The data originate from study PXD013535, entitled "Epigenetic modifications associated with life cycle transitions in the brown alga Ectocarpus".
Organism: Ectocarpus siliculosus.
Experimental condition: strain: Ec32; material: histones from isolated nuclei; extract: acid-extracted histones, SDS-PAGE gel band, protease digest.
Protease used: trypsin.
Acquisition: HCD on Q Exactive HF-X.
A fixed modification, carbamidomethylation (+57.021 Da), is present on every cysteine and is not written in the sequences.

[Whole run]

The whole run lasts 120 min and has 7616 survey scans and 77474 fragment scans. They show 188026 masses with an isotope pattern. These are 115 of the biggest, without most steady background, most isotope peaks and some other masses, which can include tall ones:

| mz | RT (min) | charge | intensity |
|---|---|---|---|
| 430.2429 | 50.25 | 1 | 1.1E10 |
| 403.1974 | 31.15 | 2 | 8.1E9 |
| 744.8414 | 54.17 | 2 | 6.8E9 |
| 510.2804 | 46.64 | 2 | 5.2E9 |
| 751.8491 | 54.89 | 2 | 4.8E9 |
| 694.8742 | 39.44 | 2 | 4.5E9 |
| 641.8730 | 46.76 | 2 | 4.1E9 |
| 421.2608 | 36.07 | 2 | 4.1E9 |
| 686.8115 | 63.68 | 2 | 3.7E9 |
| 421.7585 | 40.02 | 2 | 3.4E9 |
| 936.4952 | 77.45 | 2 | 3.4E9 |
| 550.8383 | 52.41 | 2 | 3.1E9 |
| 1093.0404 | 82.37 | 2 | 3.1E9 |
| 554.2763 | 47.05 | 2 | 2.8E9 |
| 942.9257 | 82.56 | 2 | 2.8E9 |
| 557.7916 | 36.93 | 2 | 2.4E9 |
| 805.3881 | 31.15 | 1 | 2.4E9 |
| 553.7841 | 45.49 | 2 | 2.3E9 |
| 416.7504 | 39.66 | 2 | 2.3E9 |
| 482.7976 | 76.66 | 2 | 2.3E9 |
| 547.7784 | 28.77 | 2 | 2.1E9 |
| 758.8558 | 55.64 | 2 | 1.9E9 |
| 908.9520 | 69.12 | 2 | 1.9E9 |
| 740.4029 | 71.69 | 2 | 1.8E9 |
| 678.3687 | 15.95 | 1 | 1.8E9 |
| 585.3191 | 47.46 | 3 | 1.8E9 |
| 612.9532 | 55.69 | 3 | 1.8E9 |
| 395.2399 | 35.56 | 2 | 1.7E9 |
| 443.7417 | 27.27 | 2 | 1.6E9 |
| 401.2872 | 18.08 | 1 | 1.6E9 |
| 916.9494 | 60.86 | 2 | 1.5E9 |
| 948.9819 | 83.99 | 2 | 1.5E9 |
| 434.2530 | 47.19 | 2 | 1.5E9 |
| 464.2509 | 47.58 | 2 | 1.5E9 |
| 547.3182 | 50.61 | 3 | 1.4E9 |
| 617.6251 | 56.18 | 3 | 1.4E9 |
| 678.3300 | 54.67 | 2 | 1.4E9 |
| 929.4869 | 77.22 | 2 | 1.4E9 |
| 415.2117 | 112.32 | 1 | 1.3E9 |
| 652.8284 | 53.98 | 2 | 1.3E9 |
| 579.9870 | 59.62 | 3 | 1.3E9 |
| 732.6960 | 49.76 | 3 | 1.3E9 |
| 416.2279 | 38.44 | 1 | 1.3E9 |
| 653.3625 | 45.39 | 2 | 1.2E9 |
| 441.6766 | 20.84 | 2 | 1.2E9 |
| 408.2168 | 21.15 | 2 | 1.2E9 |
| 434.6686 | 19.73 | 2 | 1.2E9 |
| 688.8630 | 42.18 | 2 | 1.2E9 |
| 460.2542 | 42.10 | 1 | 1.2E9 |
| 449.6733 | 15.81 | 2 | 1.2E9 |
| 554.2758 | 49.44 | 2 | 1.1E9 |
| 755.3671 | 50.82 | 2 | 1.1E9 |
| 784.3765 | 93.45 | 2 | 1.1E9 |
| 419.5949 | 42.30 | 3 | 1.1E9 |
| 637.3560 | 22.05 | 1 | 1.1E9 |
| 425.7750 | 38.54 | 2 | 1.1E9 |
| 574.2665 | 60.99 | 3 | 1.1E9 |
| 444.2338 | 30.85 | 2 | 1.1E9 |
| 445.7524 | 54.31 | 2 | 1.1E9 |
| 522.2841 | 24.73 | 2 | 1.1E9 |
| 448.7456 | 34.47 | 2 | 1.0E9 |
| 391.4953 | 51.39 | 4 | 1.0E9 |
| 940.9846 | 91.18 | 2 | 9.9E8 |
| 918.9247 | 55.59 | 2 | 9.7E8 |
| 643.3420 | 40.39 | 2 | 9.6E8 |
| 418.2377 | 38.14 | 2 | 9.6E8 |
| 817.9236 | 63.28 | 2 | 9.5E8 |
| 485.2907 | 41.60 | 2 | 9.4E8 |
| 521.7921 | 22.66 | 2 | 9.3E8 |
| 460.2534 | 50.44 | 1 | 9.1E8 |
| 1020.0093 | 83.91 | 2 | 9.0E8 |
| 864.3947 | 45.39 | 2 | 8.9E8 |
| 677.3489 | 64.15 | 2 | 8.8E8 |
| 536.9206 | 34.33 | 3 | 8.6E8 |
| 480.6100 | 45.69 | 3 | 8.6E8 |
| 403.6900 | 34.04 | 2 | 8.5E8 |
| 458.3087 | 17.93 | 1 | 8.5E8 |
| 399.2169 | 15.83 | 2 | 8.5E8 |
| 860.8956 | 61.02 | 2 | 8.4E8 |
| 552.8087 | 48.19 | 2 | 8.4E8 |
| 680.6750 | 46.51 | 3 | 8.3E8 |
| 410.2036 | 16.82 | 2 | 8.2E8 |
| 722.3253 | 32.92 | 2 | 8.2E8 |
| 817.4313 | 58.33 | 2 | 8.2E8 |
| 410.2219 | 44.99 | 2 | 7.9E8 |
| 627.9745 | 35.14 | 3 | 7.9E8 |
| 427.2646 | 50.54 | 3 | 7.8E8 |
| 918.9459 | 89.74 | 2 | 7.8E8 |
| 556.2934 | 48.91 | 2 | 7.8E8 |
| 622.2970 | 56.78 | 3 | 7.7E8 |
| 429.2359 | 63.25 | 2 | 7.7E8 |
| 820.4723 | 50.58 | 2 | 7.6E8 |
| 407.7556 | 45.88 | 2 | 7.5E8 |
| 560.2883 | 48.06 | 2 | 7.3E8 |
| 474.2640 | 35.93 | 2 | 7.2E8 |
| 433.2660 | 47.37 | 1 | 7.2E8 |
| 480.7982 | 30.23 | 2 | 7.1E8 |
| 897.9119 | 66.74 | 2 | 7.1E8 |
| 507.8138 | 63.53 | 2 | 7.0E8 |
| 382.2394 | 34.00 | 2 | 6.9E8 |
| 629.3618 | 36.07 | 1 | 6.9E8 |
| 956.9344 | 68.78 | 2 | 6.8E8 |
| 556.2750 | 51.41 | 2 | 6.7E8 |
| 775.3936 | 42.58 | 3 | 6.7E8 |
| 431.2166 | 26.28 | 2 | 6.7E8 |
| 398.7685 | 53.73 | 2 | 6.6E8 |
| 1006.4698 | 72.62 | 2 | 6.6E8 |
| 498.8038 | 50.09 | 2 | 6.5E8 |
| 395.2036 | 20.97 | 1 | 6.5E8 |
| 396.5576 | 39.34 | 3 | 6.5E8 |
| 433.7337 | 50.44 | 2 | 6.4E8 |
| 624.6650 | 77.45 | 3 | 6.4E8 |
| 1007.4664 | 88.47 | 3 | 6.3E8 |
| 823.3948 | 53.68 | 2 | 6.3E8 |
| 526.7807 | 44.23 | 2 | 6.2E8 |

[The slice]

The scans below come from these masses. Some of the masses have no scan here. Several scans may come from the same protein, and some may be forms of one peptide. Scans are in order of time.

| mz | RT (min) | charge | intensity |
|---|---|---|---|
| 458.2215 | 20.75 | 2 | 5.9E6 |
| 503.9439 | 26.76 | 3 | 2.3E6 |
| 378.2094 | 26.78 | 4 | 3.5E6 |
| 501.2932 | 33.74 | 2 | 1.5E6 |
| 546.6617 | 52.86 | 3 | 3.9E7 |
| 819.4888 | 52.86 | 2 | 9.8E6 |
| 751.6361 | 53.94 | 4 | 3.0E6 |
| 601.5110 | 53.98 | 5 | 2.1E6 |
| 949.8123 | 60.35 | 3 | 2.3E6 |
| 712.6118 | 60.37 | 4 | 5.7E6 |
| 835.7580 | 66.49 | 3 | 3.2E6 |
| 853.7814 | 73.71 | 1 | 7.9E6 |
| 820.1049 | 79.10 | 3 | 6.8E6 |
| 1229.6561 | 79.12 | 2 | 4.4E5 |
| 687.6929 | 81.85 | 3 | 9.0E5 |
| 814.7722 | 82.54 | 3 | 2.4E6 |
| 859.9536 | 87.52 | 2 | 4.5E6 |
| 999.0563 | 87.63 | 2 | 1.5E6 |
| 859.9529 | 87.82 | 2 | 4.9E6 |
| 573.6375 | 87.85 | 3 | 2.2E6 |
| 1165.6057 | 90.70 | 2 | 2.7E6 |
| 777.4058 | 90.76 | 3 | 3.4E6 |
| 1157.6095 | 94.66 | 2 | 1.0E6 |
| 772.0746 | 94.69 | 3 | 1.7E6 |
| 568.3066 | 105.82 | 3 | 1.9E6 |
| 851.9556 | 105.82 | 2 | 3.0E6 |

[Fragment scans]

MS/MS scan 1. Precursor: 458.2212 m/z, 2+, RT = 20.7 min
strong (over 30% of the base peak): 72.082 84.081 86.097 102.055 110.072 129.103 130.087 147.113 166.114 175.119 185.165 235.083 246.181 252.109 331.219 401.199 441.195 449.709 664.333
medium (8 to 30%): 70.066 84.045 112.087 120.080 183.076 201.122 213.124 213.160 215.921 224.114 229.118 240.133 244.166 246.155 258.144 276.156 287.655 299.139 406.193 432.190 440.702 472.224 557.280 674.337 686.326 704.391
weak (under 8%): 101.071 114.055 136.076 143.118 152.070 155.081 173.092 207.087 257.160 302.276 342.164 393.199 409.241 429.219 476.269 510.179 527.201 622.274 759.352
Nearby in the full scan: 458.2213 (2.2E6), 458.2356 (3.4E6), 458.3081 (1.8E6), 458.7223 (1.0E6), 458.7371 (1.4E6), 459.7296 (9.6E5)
Annotated peaks: y1 +K (147.11); y2 +E (276.16); y4 +SL (476.27); y6 +GM (664.33); y7^2+ +H (401.20); b2 +NH (252.11); b5 +GMS (527.20); y1-H2O (129.10); y1-NH3 (130.09); y2-H2O (258.14); b2-NH3 (235.08); b5-NH3 (510.18); b6-H2O (622.27); a2 (224.11); precursor-NH3^2+ (449.71); immonium E-H2O (84.05); immonium K-NH3 (84.08); immonium L/I (86.10); immonium E (102.06); immonium H (110.07)
Possible peptides:
* NHGMSLEK 0.99
From: Annexin (Esi_0133_0048, D7FJE4)

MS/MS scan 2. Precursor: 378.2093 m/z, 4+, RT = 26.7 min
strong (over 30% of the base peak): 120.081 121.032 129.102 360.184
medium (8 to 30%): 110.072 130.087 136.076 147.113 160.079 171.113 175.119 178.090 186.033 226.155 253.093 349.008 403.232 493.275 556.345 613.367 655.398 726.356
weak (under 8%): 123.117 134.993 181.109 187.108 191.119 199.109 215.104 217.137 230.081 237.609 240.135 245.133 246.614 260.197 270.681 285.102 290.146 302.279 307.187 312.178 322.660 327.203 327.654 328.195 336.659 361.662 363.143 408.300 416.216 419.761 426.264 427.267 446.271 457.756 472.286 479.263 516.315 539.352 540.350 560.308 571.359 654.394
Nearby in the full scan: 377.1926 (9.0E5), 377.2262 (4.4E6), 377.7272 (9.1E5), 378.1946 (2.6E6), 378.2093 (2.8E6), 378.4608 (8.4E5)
Annotated peaks: y1 +R (175.12); y2 +D (290.15); y3 +I (403.23); y4 +L (516.32); y5 +P (613.37); y5^2+ (307.19); y7^2+ +PK (419.76); b2 +HD (253.09); b5^2+ +QKY (336.66); b3-H2O (363.14); b4-NH3^2+ (246.61); b5-H2O^2+ (327.65); immonium H (110.07); immonium Y (136.08)
Possible peptides:
* HDQKYPKPLIDR 0.99
From: Annexin (Esi_0133_0048, D7FJE4)

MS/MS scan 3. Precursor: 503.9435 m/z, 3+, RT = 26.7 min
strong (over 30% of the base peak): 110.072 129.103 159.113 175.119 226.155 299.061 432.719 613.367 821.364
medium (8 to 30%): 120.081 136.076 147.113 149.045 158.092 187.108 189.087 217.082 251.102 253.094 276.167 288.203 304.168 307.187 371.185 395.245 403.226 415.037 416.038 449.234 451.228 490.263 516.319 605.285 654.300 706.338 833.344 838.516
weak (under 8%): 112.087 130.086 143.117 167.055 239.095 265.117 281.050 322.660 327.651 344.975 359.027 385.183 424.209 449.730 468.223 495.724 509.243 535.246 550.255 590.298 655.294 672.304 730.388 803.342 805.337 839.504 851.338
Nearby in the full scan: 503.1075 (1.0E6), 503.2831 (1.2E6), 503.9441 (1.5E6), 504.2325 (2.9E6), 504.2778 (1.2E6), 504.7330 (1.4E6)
Same neutral mass as scan 2, at another charge and at about the same time. Shared peaks include scan 2's b2, y1, y3, y4, y5 and y5^2+.
Annotated peaks: y1 +R (175.12); y3 +ID (403.23); y4 +L (516.32); y5 +P (613.37); y5^2+ (307.19); y7 +PK (838.52); b2 +HD (253.09); b4 +QK (509.24); b5 +Y (672.30); b6^2+ +P (385.18); b7^2+ +K (449.23); y1-NH3 (158.09); b5-H2O (654.30); b5-NH3 (655.29); b5-H2O^2+ (327.65); immonium H (110.07); immonium R-NH3 (112.09); immonium Y (136.08)
Possible peptides:
* HDQKYPKPLIDR 0.99
From: Annexin (Esi_0133_0048, D7FJE4)

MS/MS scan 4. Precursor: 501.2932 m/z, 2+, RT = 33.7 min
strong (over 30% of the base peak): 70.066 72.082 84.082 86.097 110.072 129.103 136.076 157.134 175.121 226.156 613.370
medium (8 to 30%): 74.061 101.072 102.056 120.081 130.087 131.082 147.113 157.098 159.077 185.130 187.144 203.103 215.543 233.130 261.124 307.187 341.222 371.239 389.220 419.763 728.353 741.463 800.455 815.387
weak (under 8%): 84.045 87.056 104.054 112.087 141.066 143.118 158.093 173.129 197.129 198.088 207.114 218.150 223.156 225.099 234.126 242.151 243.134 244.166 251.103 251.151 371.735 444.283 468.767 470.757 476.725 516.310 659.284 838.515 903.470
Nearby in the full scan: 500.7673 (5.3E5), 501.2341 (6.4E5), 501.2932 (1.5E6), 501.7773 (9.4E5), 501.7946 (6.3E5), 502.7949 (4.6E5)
Compared with scan 2, this peptide measures about 508.24 Da lighter. Recurring here: that scan's y1, y4, y5, y5^2+ and y7^2+.
Annotated peaks: y1 +R (175.12); y4 +LID (516.31); y5 +P (613.37); y5^2+ (307.19); y6 +K (741.46); y6^2+ (371.24); y7 +P (838.52); y7^2+ (419.76); b2 +YP (261.12); b3 +K (389.22); y1-NH3 (158.09); a2 (233.13); internal PK (226.16); immonium P (70.07); immonium K-NH3 (84.08); immonium L/I (86.10); immonium R-NH3 (112.09); immonium Y (136.08)
Possible peptides:
* YPKPLIDR 0.75
From: Annexin (Esi_0133_0048, D7FJE4), if the peptide is right

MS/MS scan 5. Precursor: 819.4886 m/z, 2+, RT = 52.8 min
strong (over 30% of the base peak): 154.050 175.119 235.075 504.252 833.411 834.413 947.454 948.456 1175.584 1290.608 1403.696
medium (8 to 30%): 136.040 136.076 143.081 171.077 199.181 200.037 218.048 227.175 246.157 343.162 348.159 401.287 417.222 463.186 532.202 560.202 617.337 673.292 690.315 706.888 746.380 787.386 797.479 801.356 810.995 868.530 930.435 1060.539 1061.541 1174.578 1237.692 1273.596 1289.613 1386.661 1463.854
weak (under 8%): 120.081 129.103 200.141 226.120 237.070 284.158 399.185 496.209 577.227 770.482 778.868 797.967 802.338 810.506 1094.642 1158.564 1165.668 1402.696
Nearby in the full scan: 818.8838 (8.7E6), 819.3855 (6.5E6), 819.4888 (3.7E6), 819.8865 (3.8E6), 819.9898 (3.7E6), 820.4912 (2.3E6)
Annotated peaks: y1 +R (175.12); y3 +LI (401.29); y7 (868.53); b2 +IL (227.18); b11 (1237.69); b13 +LI (1463.85); y9-NH3 (1094.64); y10-NH3 (1165.67); a2 (199.18)
Possible peptides:
* ILTQASRPQIELIR 0.90
From: Annexin (Esi_0133_0048, D7FJE4)
Looks chimeric with: SM(ox)LDNLNSELSGNAR (2+), giving b2 (235.08); y2 (246.16); b3 (348.16); y4 (417.22); b4 (463.19); y5 (504.25); b5 (577.23); y6 (617.34); b6 (690.32); y7 (746.38); y8 (833.41); y9 (947.45); y10 (1060.54); y11 (1174.58); y12 (1289.61); y13 (1402.70)

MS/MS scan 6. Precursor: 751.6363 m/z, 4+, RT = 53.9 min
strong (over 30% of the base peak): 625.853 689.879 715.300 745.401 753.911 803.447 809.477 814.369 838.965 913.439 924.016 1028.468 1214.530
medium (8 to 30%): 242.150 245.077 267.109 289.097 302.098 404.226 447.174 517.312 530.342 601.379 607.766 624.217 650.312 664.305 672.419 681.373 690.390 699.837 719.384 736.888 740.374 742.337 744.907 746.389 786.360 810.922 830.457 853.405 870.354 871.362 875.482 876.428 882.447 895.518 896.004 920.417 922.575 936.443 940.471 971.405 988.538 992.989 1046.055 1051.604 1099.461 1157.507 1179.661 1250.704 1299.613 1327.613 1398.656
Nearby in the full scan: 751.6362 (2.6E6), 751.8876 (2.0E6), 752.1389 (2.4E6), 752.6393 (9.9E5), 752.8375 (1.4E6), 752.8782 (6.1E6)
Annotated peaks: y5 (530.34); y6 +A (601.38); y7 +A (672.42); y8 +H (809.48); y10 +EL (1051.60); y11 +Q (1179.66); y12 +A (1250.70); y12^2+ (625.85); y13^2+ +Q (689.88); y14^2+ +Q (753.91); y15^2+ +V (803.45); y16^2+ +A (838.97); y18^2+ +GL (924.02); y19^2+ +E (988.54); y20^2+ +D (1046.06); b6 (715.30); b7 +V (814.37); b8 +V (913.44); b9 +D (1028.47); b10 +E (1157.51); b11 +G (1214.53); b11^2+ (607.77); b12 +L (1327.61); b12^2+ (664.31); b13 +A (1398.66); y13-NH3^2+ (681.37); y14-H2O^2+ (744.91); y14-NH3^2+ (745.40); y16-NH3^2+ (830.46); a12 (1299.61); internal GLA (242.15); internal ED (245.08); internal DEG (302.10)
Possible peptides:
* GERQEDVVDEGLAVQQAQELHAAGIGKR 0.99
From: Annexin (Esi_0133_0048, D7FJE4)

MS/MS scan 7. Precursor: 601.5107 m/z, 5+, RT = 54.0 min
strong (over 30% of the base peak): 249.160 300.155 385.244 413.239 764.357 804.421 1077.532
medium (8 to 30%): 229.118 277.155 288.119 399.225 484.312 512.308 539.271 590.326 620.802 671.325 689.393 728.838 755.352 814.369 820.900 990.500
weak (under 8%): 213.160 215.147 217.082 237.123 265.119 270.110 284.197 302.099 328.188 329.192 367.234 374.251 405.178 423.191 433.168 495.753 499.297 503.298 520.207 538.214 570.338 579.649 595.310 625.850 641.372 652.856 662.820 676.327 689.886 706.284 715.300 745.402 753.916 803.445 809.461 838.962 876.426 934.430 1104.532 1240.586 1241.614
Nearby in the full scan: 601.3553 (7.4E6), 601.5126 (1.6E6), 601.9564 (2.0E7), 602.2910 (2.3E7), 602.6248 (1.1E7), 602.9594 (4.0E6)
Same neutral mass as scan 6, at another charge and at about the same time. The peaks in common include scan 6's b6, b7, y8, y12^2+, y13^2+, y14^2+, y15^2+ and y16^2+.
Annotated peaks: y8 (809.46); y11^2+ +QEL (590.33); y12^2+ +A (625.85); y13^2+ +Q (689.89); y14^2+ +Q (753.92); y15^2+ +V (803.45); y16^2+ +A (838.96); b6 (715.30); b7 +V (814.37); y14-NH3^2+ (745.40)
Possible peptides:
* GERQEDVVDEGLAVQQAQELHAAGIGKR 0.90
From: Annexin (Esi_0133_0048, D7FJE4)
Looks chimeric with: YLADTYSWDVSEARK (3+), giving b2 (277.16); y3 (374.25); y6 (689.39); y7 (804.42); y8 (990.50); y9 (1077.53); y10 (1240.59)

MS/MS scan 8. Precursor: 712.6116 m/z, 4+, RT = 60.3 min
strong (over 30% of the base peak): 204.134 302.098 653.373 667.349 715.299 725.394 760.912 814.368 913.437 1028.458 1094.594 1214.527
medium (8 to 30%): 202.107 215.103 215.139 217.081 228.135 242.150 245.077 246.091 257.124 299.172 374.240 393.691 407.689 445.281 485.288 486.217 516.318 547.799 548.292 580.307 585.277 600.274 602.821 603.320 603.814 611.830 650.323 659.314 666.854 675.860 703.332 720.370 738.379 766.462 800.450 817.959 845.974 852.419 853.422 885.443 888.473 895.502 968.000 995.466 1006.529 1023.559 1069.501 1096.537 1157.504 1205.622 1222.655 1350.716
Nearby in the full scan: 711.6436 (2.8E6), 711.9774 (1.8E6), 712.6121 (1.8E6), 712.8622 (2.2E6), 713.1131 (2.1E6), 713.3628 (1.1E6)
Relative to scan 6, this peptide measures about 156.10 Da lighter. Recurring here: scan 6's b6, b7, b8, b9, b10 and b11. Moved by the same mass: scan 6's y5 to 374.24 (y4 here), y6 to 445.28 (y5 here), y7 to 516.32 (y6 here), y8 to 653.37 (y7 here), y10 to 895.50 (y9 here).
Annotated peaks: y2 +GK (204.13); y4 +GI (374.24); y5 +A (445.28); y6 +A (516.32); y7 +H (653.37); y8 +L (766.46); y9 +E (895.50); y9^3+ (299.17); y10 +Q (1023.56); y11 +A (1094.59); y11^2+ (547.80); y12 +Q (1222.66); y12^2+ (611.83); y13 +Q (1350.72); y13^2+ (675.86); y14^2+ +V (725.39); y15^2+ +A (760.91); y17^2+ +GL (845.97); y19^2+ +DE (968.00); b5 (600.27); b6 +D (715.30); b7 +V (814.37); b7^2+ (407.69); b8 +V (913.44); b9 +D (1028.46); b10 +E (1157.50); b11 +G (1214.53); y10-NH3 (1006.53); y12-NH3 (1205.62); y12-H2O^2+ (602.82); y12-NH3^2+ (603.32); y13-H2O^2+ (666.85); y13-NH3^2+ (667.35); a8 (885.44); internal DV (215.10); internal ED-CO (217.08); internal VQ (228.14); internal GLA (242.15); internal ED (245.08); internal QQ (257.12); internal DEG (302.10)
Possible peptides:
* GERQEDVVDEGLAVQQAQELHAAGIGK 0.99
From: Annexin (Esi_0133_0048, D7FJE4)

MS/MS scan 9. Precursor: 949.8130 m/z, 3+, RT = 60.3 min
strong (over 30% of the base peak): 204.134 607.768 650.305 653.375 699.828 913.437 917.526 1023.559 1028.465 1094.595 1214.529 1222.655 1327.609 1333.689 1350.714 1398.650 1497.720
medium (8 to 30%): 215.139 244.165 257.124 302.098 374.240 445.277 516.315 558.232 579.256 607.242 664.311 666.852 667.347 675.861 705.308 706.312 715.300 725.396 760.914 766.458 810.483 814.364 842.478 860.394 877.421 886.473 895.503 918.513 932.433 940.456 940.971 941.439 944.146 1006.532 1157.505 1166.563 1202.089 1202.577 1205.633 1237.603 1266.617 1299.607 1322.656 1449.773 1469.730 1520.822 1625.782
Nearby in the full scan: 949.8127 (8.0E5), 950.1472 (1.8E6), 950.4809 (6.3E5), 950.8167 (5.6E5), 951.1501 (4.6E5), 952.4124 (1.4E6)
Same neutral mass as scan 8, at another charge and at about the same time. The peaks in common include scan 8's y9, y10, y11, y12, y13, y13^2+, y14^2+ and y15^2+.
Annotated peaks: y2 +GK (204.13); y4 +GI (374.24); y5 +A (445.28); y6 +A (516.32); y7 +H (653.38); y8 +L (766.46); y9 +E (895.50); y10 +Q (1023.56); y11 +A (1094.60); y12 +Q (1222.66); y13 +Q (1350.71); y13^2+ (675.86); y14 +V (1449.77); y14^2+ (725.40); y15 +A (1520.82); y15^2+ (760.91); b6 (715.30); b7 +V (814.36); b8 +V (913.44); b9 +D (1028.47); b10 +E (1157.51); b10^2+ (579.26); b11 +G (1214.53); b11^2+ (607.77); b12 +L (1327.61); b12^2+ (664.31); b13 +A (1398.65); b13^2+ (699.83); b14 +V (1497.72); b15 +Q (1625.78); b16^2+ +Q (877.42); b21^2+ (1166.56); b22^2+ +A (1202.09); b23^2+ +A (1237.60); b25^2+ +GI (1322.66); y10-NH3 (1006.53); y12-NH3 (1205.63); y13-NH3 (1333.69); y13-H2O^2+ (666.85); y13-NH3^2+ (667.35); a14 (1469.73); precursor-NH3^3+ (944.15); internal QQ (257.12); internal DEG (302.10)
Possible peptides:
* GERQEDVVDEGLAVQQAQELHAAGIGK 0.99
From: Annexin (Esi_0133_0048, D7FJE4)

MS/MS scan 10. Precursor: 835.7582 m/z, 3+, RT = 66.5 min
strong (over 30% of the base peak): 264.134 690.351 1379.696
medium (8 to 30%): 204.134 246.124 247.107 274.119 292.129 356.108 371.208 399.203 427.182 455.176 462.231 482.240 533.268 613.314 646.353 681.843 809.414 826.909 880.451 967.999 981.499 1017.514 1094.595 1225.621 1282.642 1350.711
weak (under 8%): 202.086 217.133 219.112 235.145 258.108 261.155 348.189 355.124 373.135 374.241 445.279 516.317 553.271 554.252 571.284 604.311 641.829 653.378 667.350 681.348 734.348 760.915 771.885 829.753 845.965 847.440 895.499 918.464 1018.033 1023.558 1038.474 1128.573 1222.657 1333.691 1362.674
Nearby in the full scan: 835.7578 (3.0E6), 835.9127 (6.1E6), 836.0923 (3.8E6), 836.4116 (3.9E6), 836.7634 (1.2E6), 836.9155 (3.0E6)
Compared with scan 9, this peptide measures about 342.16 Da lighter. Shared peaks include that scan's y6, y7, y9, y10, y11, y12, y13 and y15^2+. Shifted by that mass: scan 9's b6 to 373.14 (b3 here).
Annotated peaks: y2 +GK (204.13); y4 +GI (374.24); y5 +A (445.28); y6 +A (516.32); y7 +H (653.38); y9 +EL (895.50); y10 +Q (1023.56); y11 +A (1094.60); y12 +Q (1222.66); y13 +Q (1350.71); y15^2+ +AV (760.92); y17^2+ +GL (845.97); y19^2+ +DE (968.00); b2 +QE (258.11); b3 +D (373.14); y13-NH3 (1333.69); y13-NH3^2+ (667.35); b3-H2O (355.12); b3-NH3 (356.11); b4-NH3 (455.18); b5-NH3 (554.25); b10-H2O (1038.47); precursor-H2O^3+ (829.75)
Possible peptides:
* QEDVVDEGLAVQQAQELHAAGIGK 0.99
From: Annexin (Esi_0133_0048, D7FJE4)
Looks chimeric with: QYPGPFTAYLANSNK (2+), giving y2 (261.16); b2 (292.13); y3 (348.19); y4 (462.23); y5 (533.27); y6 (646.35); y7 (809.41); y8 (880.45); y9 (981.50); y10 (1128.57); y11 (1225.62); y12 (1282.64); y13 (1379.70)

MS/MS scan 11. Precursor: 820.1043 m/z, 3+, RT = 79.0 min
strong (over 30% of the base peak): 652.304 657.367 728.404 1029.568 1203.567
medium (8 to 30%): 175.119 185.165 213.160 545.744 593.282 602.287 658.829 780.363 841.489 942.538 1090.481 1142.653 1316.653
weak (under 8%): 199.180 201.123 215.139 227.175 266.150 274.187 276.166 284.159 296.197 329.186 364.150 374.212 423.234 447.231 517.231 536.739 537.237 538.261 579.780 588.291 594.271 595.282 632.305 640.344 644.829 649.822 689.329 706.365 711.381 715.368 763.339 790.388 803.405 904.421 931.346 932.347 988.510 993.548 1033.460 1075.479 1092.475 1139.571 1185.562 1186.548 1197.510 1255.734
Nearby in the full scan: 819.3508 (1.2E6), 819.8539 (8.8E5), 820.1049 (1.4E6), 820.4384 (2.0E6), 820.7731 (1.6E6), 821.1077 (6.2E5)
Annotated peaks: y1 +R (175.12); y4 +SNA (447.23); y6 +PL (657.37); y6^2+ (329.19); y7 +A (728.40); y8 +L (841.49); y9 +T (942.54); y10 +S (1029.57); y11 +I (1142.65); y12 +I (1255.73); b6 (632.31); b7 +G (689.33); b9 +TN (904.42); b10 +E (1033.46); b10^2+ (517.23); b11 +G (1090.48); b11^2+ (545.74); b12 +L (1203.57); b12^2+ (602.29); b13 +I (1316.65); b13^2+ (658.83); b14^2+ +I (715.37); y6-NH3 (640.34); y7-NH3 (711.38); b11-H2O^2+ (536.74); b11-NH3^2+ (537.24); b12-CH4SO (1139.57); b12-H2O (1185.56); b12-NH3 (1186.55); b12-H2O^2+ (593.28); b13-H2O^2+ (649.82); b14-H2O^2+ (706.37); internal LI-CO (199.18); internal IS (201.12); internal TL (215.14); internal LI (227.18)
Possible peptides:
* KAM(ox)DGLGTNEGLIISTLAPLSNAR 0.99
From: Annexin (Esi_0133_0048, D7FJE4)

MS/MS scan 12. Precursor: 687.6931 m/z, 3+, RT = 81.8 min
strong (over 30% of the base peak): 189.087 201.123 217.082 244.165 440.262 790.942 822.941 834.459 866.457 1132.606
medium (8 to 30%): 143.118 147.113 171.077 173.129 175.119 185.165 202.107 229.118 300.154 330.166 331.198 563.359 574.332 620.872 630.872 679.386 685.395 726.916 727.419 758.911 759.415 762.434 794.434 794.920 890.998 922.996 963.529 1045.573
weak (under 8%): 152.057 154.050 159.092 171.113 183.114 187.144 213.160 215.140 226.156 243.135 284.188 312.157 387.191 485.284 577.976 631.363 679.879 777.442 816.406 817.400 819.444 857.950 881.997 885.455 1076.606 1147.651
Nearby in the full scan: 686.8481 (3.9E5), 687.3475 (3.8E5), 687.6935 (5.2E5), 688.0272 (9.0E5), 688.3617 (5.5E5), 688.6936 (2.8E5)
Annotated peaks: y1 +R (175.12); y10^2+ (563.36); y11^2+ +D (620.87); y12^2+ +E (685.40); y13^2+ +M(ox) (758.91); y14^2+ +A (794.43); y15^2+ +G (822.94); y16^2+ +S (866.46); y16^3+ (577.98); y17^2+ +L (923.00); b2 +SE (217.08); b3 +L (330.17); y13-CH4SO^2+ (726.92); y14-CH4SO^2+ (762.43); y15-CH4SO^2+ (790.94); y16-CH4SO^2+ (834.46); y16-NH3^2+ (857.95); y17-CH4SO^2+ (891.00); b3-H2O (312.16); a2 (189.09); internal ELSG (387.19); y13-CH4SO^2+ isotope (727.42); y13^2+ isotope (759.42)
Possible peptides:
* SELSGAM(ox)EDVVLALIRGER 0.99
From: Annexin (Esi_0133_0048, D7FJE4)

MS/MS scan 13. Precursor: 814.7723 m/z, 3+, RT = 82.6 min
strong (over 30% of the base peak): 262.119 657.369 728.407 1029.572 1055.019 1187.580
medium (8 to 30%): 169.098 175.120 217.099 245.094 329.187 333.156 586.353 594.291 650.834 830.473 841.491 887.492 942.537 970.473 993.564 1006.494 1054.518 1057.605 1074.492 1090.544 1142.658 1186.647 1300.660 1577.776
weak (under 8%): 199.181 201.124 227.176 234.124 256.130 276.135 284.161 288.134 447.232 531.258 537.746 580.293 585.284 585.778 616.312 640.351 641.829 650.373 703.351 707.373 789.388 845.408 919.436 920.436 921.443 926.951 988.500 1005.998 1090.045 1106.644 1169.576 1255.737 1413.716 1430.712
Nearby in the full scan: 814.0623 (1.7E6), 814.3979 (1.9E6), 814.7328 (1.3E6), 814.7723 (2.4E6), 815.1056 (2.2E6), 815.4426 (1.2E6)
Against scan 11, this peptide measures about 16.00 Da lighter. Recurring here: scan 11's y6, y6^2+, y7, y8, y9, y10, y11 and y12. Shifted by that mass, divided by the ion's charge: that scan's b6 to 616.31, b11 to 1074.49, b11^2+ to 537.75, b12 to 1187.58, b12^2+ to 594.29.
Annotated peaks: y1 +R (175.12); y4 +SNA (447.23); y6 +PL (657.37); y6^2+ (329.19); y7 +A (728.41); y8 +L (841.49); y9 +T (942.54); y10 +S (1029.57); y11 +I (1142.66); y12 +I (1255.74); b6 (616.31); b11 (1074.49); b11^2+ (537.75); b12 +L (1187.58); b12^2+ (594.29); b13 +I (1300.66); b13^2+ (650.83); b14^2+ +I (707.37); b12-H2O (1169.58); b12-H2O^2+ (585.28); b12-NH3^2+ (585.78); b13-H2O^2+ (641.83); internal AP (169.10); internal LI-CO (199.18); internal IS (201.12); internal LI (227.18)
Possible peptides:
* KAMDGLGTNEGLIISTLAPLSNAR 0.90
From: Annexin (Esi_0133_0048, D7FJE4)

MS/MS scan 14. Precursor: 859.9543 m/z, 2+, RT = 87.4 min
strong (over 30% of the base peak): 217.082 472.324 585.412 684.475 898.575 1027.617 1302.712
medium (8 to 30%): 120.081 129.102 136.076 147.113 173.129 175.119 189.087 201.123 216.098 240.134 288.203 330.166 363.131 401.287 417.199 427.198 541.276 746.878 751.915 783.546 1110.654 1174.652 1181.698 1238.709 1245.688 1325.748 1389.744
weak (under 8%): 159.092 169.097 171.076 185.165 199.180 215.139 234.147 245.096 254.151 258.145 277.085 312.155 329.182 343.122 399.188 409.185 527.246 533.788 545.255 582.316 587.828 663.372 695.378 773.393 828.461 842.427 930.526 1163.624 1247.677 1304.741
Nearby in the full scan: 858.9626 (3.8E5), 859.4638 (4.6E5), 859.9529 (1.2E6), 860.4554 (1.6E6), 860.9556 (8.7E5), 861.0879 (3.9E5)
Against scan 12, the neutral mass is about 342.16 Da lighter. The peaks in common include that scan's b2, b3 and y1. Shifted by that mass, divided by the ion's charge: scan 12's y13^2+ to 587.83 (y10^2+ here), y16^2+ to 695.38 (y13^2+ here), y17^2+ to 751.92 (y14^2+ here).
Annotated peaks: y1 +R (175.12); y2 +I (288.20); y3 +L (401.29); y4 +A (472.32); y5 +L (585.41); y6 +V (684.48); y7 +V (783.55); y8 +D (898.58); y9 +E (1027.62); y10 +M(ox) (1174.65); y10^2+ (587.83); y11 +A (1245.69); y12 +G (1302.71); y13 +S (1389.74); y13^2+ (695.38); y14^2+ +L (751.92); b2 +SE (217.08); b3 +L (330.17); b4 +S (417.20); b6 +GA (545.26); y10-CH4SO (1110.65); y11-CH4SO (1181.70); y12-CH4SO (1238.71); y13-CH4SO (1325.75); y13-CH4SO^2+ (663.37); b3-H2O (312.16); b4-H2O (399.19); b6-H2O (527.25); a2 (189.09); internal LS-CO (173.13); internal LS (201.12); internal SGA (216.10); internal LSG-H2O (240.13); internal LSG (258.15); internal M(ox)E (277.09); internal LSGA (329.18); internal SGAM(ox) (363.13)
Possible peptides:
* SELSGAM(ox)EDVVLALIR 0.99
From: Annexin (Esi_0133_0048, D7FJE4)

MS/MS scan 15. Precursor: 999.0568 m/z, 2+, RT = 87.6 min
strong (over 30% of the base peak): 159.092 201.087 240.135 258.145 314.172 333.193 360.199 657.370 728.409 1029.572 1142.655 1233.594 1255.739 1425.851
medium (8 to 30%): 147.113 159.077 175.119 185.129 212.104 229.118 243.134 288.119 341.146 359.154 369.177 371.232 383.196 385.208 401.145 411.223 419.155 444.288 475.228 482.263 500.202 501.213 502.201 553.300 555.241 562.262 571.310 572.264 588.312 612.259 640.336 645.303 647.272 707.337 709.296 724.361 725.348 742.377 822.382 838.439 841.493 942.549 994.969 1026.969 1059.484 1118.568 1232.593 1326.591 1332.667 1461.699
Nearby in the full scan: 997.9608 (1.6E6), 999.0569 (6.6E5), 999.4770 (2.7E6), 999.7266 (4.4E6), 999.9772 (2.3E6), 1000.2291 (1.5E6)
Relative to scan 13, this peptide measures about 445.20 Da lighter. The peaks in common include scan 13's y1, y6, y7, y8, y9, y10, y11 and y12. Shifted by that mass: scan 13's b12 to 742.38 (b8 here).
Annotated peaks: y1 +R (175.12); y3 +NA (360.20); y6 +PLS (657.37); y7 +A (728.41); y8 +L (841.49); y9 +T (942.55); y10 +S (1029.57); y11 +I (1142.66); y12 +I (1255.74); y14 +GL (1425.85); b6 (572.26); b8 +GL (742.38); y6-NH3 (640.34); b6-NH3 (555.24); b7-NH3 (612.26); b8-H2O (724.36); b8-NH3 (725.35); b9-NH3 (838.44)
Possible peptides:
* GLGTNEGLIISTLAPLSNAR 0.99
From: Annexin (Esi_0133_0048, D7FJE4)

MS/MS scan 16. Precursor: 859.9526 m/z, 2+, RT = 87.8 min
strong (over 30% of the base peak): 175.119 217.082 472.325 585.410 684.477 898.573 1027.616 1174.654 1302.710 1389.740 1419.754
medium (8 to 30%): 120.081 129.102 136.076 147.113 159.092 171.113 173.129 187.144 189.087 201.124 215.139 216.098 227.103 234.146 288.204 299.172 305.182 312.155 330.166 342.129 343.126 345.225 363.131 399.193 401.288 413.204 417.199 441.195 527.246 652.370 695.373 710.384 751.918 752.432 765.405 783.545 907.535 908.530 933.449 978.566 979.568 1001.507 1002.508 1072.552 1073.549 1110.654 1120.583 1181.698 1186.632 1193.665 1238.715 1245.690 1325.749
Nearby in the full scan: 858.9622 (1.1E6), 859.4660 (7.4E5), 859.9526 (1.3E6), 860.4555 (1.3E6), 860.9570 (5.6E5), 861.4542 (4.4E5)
The same precursor as scan 14 and at about the same time. The peaks in common include that scan's y8, y9, y10, y11, y12, y13, y13^2+ and y14^2+.
Annotated peaks: y1 +R (175.12); y2 +I (288.20); y3 +L (401.29); y4 +A (472.33); y5 +L (585.41); y6 +V (684.48); y7 +V (783.55); y8 +D (898.57); y9 +E (1027.62); y10 +M(ox) (1174.65); y11 +A (1245.69); y12 +G (1302.71); y13 +S (1389.74); y13^2+ (695.37); y14^2+ +L (751.92); b2 +SE (217.08); b3 +L (330.17); b4 +S (417.20); y10-CH4SO (1110.65); y11-CH4SO (1181.70); y12-CH4SO (1238.72); y13-CH4SO (1325.75); b3-H2O (312.16); b6-H2O (527.25); a2 (189.09); internal LS-CO (173.13); internal LS (201.12); internal SGA (216.10); internal SGAM(ox) (363.13)
Possible peptides:
* SELSGAM(ox)EDVVLALIR 0.99
From: Annexin (Esi_0133_0048, D7FJE4)

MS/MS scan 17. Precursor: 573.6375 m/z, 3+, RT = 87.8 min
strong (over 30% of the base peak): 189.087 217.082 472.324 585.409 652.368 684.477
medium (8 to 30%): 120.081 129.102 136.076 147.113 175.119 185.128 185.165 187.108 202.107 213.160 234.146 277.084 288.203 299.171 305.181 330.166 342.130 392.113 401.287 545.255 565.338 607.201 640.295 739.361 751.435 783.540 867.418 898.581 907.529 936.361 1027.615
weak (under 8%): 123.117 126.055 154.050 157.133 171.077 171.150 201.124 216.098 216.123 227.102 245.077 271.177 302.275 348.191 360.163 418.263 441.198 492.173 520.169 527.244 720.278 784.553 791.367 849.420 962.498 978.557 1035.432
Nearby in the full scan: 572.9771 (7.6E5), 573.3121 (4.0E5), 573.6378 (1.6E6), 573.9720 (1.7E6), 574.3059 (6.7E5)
The same neutral mass as scan 16, at another charge and at about the same time. The peaks in common include that scan's y1, y2, y3, y4, y5, y6, y7 and y9.
Annotated peaks: y1 +R (175.12); y2 +I (288.20); y3 +L (401.29); y4 +A (472.32); y5 +L (585.41); y6 +V (684.48); y7 +V (783.54); y9 +ED (1027.62); b2 +SE (217.08); b3 +L (330.17); b6 +SGA (545.26); b9 +M(ox)ED (936.36); b10 +V (1035.43); y2-NH3 (271.18); b6-H2O (527.24); a2 (189.09); internal LA-CO (157.13); internal LA (185.13); internal VL-CO (185.17); internal LS (201.12); internal VL (213.16); internal SGA (216.10); internal ED (245.08); internal M(ox)E (277.08); internal M(ox)ED (392.11)
Possible peptides:
* SELSGAM(ox)EDVVLALIR 0.99
From: Annexin (Esi_0133_0048, D7FJE4)

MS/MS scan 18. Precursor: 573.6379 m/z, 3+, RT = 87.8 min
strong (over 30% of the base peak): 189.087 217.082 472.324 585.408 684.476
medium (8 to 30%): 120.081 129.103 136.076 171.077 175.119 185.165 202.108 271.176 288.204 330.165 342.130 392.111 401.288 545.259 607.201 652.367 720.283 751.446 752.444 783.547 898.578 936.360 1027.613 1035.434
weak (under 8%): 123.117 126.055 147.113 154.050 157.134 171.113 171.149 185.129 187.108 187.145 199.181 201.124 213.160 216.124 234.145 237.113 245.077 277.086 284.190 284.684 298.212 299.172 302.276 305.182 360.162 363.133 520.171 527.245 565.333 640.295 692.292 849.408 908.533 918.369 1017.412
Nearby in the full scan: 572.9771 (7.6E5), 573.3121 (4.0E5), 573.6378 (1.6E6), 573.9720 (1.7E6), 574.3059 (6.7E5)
The same precursor as scan 17 and at about the same time. Recurring here: scan 17's y1, y2, y3, y4, y5, y6, y7 and y9.
Annotated peaks: y1 +R (175.12); y2 +I (288.20); y3 +L (401.29); y4 +A (472.32); y5 +L (585.41); y6 +V (684.48); y7 +V (783.55); y8 +D (898.58); y9 +E (1027.61); b2 +SE (217.08); b3 +L (330.17); b6 +SGA (545.26); b7 +M(ox) (692.29); b9 +ED (936.36); b10 +V (1035.43); y2-NH3 (271.18); b6-H2O (527.25); b10-H2O (1017.41); a2 (189.09); internal LA-CO (157.13); internal LA (185.13); internal VL-CO (185.17); internal LS (201.12); internal VL (213.16); internal ED (245.08); internal M(ox)E (277.09); internal LAL (298.21); internal SGAM(ox) (363.13); internal M(ox)ED (392.11)
Possible peptides:
* SELSGAM(ox)EDVVLALIR 0.99
From: Annexin (Esi_0133_0048, D7FJE4)

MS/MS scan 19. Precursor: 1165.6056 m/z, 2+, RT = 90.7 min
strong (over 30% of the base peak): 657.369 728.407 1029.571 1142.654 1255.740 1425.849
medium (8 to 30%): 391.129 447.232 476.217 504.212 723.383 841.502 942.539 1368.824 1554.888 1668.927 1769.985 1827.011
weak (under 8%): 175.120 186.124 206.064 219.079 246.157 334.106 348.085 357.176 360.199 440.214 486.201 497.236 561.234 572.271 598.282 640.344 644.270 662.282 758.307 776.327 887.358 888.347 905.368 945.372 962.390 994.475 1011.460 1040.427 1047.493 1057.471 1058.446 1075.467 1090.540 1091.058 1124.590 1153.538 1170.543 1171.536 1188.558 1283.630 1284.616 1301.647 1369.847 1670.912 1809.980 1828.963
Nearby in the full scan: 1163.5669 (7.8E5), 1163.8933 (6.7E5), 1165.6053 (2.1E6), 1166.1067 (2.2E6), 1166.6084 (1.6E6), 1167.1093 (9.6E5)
Relative to scan 11, the neutral mass is about 128.09 Da lighter. Shared peaks include scan 11's y1, y4, y6, y7, y9, y10, y11 and y12. Moved by the same mass: scan 11's b6 to 504.21 (b5 here), b7 to 561.23 (b6 here), b9 to 776.33 (b8 here), b10 to 905.37 (b9 here), b11 to 962.39 (b10 here).
Annotated peaks: y1 +R (175.12); y2 +A (246.16); y3 +N (360.20); y4 +S (447.23); y6 +PL (657.37); y7 +A (728.41); y9 +TL (942.54); y10 +S (1029.57); y11 +I (1142.65); y12 +I (1255.74); y13 +L (1368.82); y14 +G (1425.85); y15 +E (1554.89); y16 +N (1668.93); y17 +T (1769.99); y18 +G (1827.01); b2 +AM(ox) (219.08); b3 +D (334.11); b4 +G (391.13); b5 +L (504.21); b6 +G (561.23); b7 +T (662.28); b8 +N (776.33); b9 +E (905.37); b10 +G (962.39); b11 +L (1075.47); b12 +I (1188.56); b13 +I (1301.65); y6-NH3 (640.34); y18-NH3 (1809.98); b5-CH4SO (440.21); b5-H2O (486.20); b6-CH4SO (497.24); b7-CH4SO (598.28); b7-H2O (644.27); b9-H2O (887.36); b9-NH3 (888.35); b10-NH3 (945.37); b11-H2O (1057.47); b11-NH3 (1058.45); b12-H2O (1170.54); b12-NH3 (1171.54); b13-H2O (1283.63); b13-NH3 (1284.62); a5 (476.22)
Possible peptides:
* AM(ox)DGLGTNEGLIISTLAPLSNAR 0.99
From: Annexin (Esi_0133_0048, D7FJE4)

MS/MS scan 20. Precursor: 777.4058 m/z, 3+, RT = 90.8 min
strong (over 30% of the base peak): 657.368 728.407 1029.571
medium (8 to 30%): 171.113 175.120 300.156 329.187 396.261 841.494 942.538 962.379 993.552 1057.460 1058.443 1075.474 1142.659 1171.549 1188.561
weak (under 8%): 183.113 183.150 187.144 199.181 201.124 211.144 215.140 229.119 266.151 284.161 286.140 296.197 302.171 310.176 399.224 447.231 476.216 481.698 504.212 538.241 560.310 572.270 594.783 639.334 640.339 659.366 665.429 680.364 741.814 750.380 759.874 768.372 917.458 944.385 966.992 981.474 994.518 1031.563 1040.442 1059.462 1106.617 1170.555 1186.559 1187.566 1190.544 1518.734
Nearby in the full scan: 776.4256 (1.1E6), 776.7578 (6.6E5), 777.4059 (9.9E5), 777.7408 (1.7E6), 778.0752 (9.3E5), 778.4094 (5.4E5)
The same neutral mass as scan 19, in a different charge state and at about the same time. Recurring here: scan 19's b12, y1, y4, y6, y7, y9, y10 and y11.
Annotated peaks: y1 +R (175.12); y4 +SNA (447.23); y5 +L (560.31); y6 +P (657.37); y6^2+ (329.19); y7 +A (728.41); y8 +L (841.49); y9 +T (942.54); y10 +S (1029.57); y11 +I (1142.66); b5 (504.21); b10 (962.38); b11 +L (1075.47); b12 +I (1188.56); y6-NH3 (640.34); b10-H2O (944.39); b11-H2O (1057.46); b11-NH3 (1058.44); b12-H2O (1170.56); a5 (476.22); internal GL (171.11); internal IS-H2O (183.11); internal PL-CO (183.15); internal TL-CO (187.14); internal IS (201.12); internal PL (211.14); internal TL (215.14); internal IST-H2O (284.16); internal DGL (286.14); internal EGL (300.16); internal IST (302.17); b12-H2O isotope (1171.55)
Possible peptides:
* AM(ox)DGLGTNEGLIISTLAPLSNAR 0.99
From: Annexin (Esi_0133_0048, D7FJE4)

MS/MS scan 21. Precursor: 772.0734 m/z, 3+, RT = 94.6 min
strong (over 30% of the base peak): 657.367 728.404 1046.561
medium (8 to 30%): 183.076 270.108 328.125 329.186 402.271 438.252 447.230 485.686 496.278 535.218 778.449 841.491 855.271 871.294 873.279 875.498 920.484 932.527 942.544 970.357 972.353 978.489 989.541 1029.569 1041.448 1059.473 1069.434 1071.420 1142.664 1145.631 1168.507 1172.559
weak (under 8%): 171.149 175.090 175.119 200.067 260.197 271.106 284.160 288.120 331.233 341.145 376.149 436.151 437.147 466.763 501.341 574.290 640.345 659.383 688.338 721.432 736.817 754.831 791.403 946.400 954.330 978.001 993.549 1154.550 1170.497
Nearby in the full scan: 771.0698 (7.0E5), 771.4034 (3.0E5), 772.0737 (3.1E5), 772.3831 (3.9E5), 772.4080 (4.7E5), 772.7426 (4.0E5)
Relative to scan 20, this peptide measures about 16.00 Da lighter. The peaks in common include scan 20's y4, y6, y6^2+, y7, y8, y9, y10 and y11. Shifted by that mass: that scan's b10 to 946.40, b11 to 1059.47, b12 to 1172.56.
Annotated peaks: y1 +R (175.12); y4 +SNA (447.23); y6 +PL (657.37); y6^2+ (329.19); y7 +A (728.40); y8 +L (841.49); y9 +T (942.54); y10 +S (1029.57); y11 +I (1142.66); b10 (946.40); b11 +L (1059.47); b12 +I (1172.56); y6-NH3 (640.35); b12-H2O (1154.55); a2 (175.09)
Possible peptides:
* AMDGLGTNEGLIISTLAPLSNAR 0.90
From: Annexin (Esi_0133_0048, D7FJE4)

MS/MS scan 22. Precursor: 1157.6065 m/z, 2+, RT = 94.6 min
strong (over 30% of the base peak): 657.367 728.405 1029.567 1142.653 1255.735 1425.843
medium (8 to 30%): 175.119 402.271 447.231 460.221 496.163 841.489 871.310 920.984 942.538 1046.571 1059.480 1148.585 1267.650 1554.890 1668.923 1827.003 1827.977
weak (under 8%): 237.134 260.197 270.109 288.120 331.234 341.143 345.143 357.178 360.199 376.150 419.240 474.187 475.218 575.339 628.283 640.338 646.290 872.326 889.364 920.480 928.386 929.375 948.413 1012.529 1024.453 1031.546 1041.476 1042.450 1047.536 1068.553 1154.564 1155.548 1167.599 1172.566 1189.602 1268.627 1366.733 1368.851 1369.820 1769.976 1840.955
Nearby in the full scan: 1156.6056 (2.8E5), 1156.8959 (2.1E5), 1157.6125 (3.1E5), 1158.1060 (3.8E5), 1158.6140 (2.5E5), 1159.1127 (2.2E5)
The same neutral mass as scan 21, at another charge and at about the same time. Shared peaks include scan 21's y1, y4, y6, y7, y8, y9, y10 and y11.
Annotated peaks: y1 +R (175.12); y3 +NA (360.20); y4 +S (447.23); y6 +PL (657.37); y7 +A (728.41); y8 +L (841.49); y9 +T (942.54); y10 +S (1029.57); y11 +I (1142.65); y12 +I (1255.74); y14 +GL (1425.84); y15 +E (1554.89); y16 +N (1668.92); y17 +T (1769.98); y18 +G (1827.00); b7 (646.29); b9 +NE (889.36); b11 +GL (1059.48); b12 +I (1172.57); y6-NH3 (640.34); b7-H2O (628.28); b10-H2O (928.39); b10-NH3 (929.38); b11-H2O (1041.48); b11-NH3 (1042.45); b12-H2O (1154.56); b12-NH3 (1155.55); b13-H2O (1267.65); b13-NH3 (1268.63); internal TNE (345.14)
Possible peptides:
* AMDGLGTNEGLIISTLAPLSNAR 0.99
From: Annexin (Esi_0133_0048, D7FJE4)

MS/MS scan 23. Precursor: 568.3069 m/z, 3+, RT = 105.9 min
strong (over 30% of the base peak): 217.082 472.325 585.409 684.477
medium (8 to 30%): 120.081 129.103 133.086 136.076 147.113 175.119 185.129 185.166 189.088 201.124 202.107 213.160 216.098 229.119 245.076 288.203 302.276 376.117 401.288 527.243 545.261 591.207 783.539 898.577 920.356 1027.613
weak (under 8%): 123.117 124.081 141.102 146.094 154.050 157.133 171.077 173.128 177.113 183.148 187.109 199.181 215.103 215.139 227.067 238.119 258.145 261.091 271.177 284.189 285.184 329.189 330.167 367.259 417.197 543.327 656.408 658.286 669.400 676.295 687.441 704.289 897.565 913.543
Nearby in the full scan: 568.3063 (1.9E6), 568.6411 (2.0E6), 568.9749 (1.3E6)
Compared with scan 16, this peptide measures about 15.99 Da lighter. The peaks in common include scan 16's y2, y3, y4, y5, y6, y7, y8 and y9.
Annotated peaks: y1 +R (175.12); y2 +I (288.20); y3 +L (401.29); y4 +A (472.33); y5 +L (585.41); y6 +V (684.48); y7 +V (783.54); y8 +D (898.58); y9 +E (1027.61); b2 +SE (217.08); b3 +L (330.17); b4 +S (417.20); b6 +GA (545.26); b7 +M (676.30); b9 +ED (920.36); y2-NH3 (271.18); b6-H2O (527.24); b7-H2O (658.29); a2 (189.09); internal LA-CO (157.13); internal LS-CO (173.13); internal LA (185.13); internal VL-CO (185.17); internal DV-CO (187.11); internal LS (201.12); internal VL (213.16); internal DV (215.10); internal SGA (216.10); internal ED-H2O (227.07); internal ED (245.08); internal LSG (258.15); internal ME (261.09); internal MED (376.12)
Possible peptides:
* SELSGAMEDVVLALIR 0.99
From: Annexin (Esi_0133_0048, D7FJE4)

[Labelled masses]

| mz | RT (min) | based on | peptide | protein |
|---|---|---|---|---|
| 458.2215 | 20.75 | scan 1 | NHGMSLEK | Annexin (D7FJE4) |
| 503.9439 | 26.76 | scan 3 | HDQKYPKPLIDR | Annexin (D7FJE4) |
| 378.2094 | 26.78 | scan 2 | HDQKYPKPLIDR | Annexin (D7FJE4) |
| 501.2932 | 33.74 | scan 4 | YPKPLIDR (uncertain) | Annexin (D7FJE4), if the peptide is right |
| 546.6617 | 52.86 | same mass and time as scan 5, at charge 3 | ILTQASRPQIELIR | Annexin (D7FJE4) |
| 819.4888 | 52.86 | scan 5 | ILTQASRPQIELIR | Annexin (D7FJE4) |
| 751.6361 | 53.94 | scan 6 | GERQEDVVDEGLAVQQAQELHAAGIGKR | Annexin (D7FJE4) |
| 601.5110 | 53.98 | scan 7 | GERQEDVVDEGLAVQQAQELHAAGIGKR | Annexin (D7FJE4) |
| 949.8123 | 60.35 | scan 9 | GERQEDVVDEGLAVQQAQELHAAGIGK | Annexin (D7FJE4) |
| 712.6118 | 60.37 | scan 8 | GERQEDVVDEGLAVQQAQELHAAGIGK | Annexin (D7FJE4) |
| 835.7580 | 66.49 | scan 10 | QEDVVDEGLAVQQAQELHAAGIGK | Annexin (D7FJE4) |
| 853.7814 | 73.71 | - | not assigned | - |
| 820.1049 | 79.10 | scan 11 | KAM(ox)DGLGTNEGLIISTLAPLSNAR | Annexin (D7FJE4) |
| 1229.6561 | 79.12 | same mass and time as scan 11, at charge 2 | KAM(ox)DGLGTNEGLIISTLAPLSNAR | Annexin (D7FJE4) |
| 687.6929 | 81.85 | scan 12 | SELSGAM(ox)EDVVLALIRGER | Annexin (D7FJE4) |
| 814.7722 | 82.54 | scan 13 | KAMDGLGTNEGLIISTLAPLSNAR | Annexin (D7FJE4) |
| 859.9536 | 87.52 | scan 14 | SELSGAM(ox)EDVVLALIR | Annexin (D7FJE4) |
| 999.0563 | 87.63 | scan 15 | GLGTNEGLIISTLAPLSNAR | Annexin (D7FJE4) |
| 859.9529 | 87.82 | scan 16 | SELSGAM(ox)EDVVLALIR | Annexin (D7FJE4) |
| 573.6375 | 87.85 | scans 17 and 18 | SELSGAM(ox)EDVVLALIR | Annexin (D7FJE4) |
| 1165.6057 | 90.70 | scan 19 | AM(ox)DGLGTNEGLIISTLAPLSNAR | Annexin (D7FJE4) |
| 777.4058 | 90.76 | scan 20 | AM(ox)DGLGTNEGLIISTLAPLSNAR | Annexin (D7FJE4) |
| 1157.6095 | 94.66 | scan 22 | AMDGLGTNEGLIISTLAPLSNAR | Annexin (D7FJE4) |
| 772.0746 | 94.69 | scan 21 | AMDGLGTNEGLIISTLAPLSNAR | Annexin (D7FJE4) |
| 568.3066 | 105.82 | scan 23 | SELSGAMEDVVLALIR | Annexin (D7FJE4) |
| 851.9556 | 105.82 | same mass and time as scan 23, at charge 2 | SELSGAMEDVVLALIR | Annexin (D7FJE4) |

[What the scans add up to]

- Scans 1, 2, 3, 5, 6, 7, 8, 9, 10, 11, 12, 13, 14, 15, 16, 17, 18, 19, 20, 21, 22 and 23: 11 peptides of Annexin (Esi_0133_0048, D7FJE4). These scans cover residues 458-481, 489-500, 503-546, 557-570 and 576-583 of its 776 residues. Scan 4 may belong here too.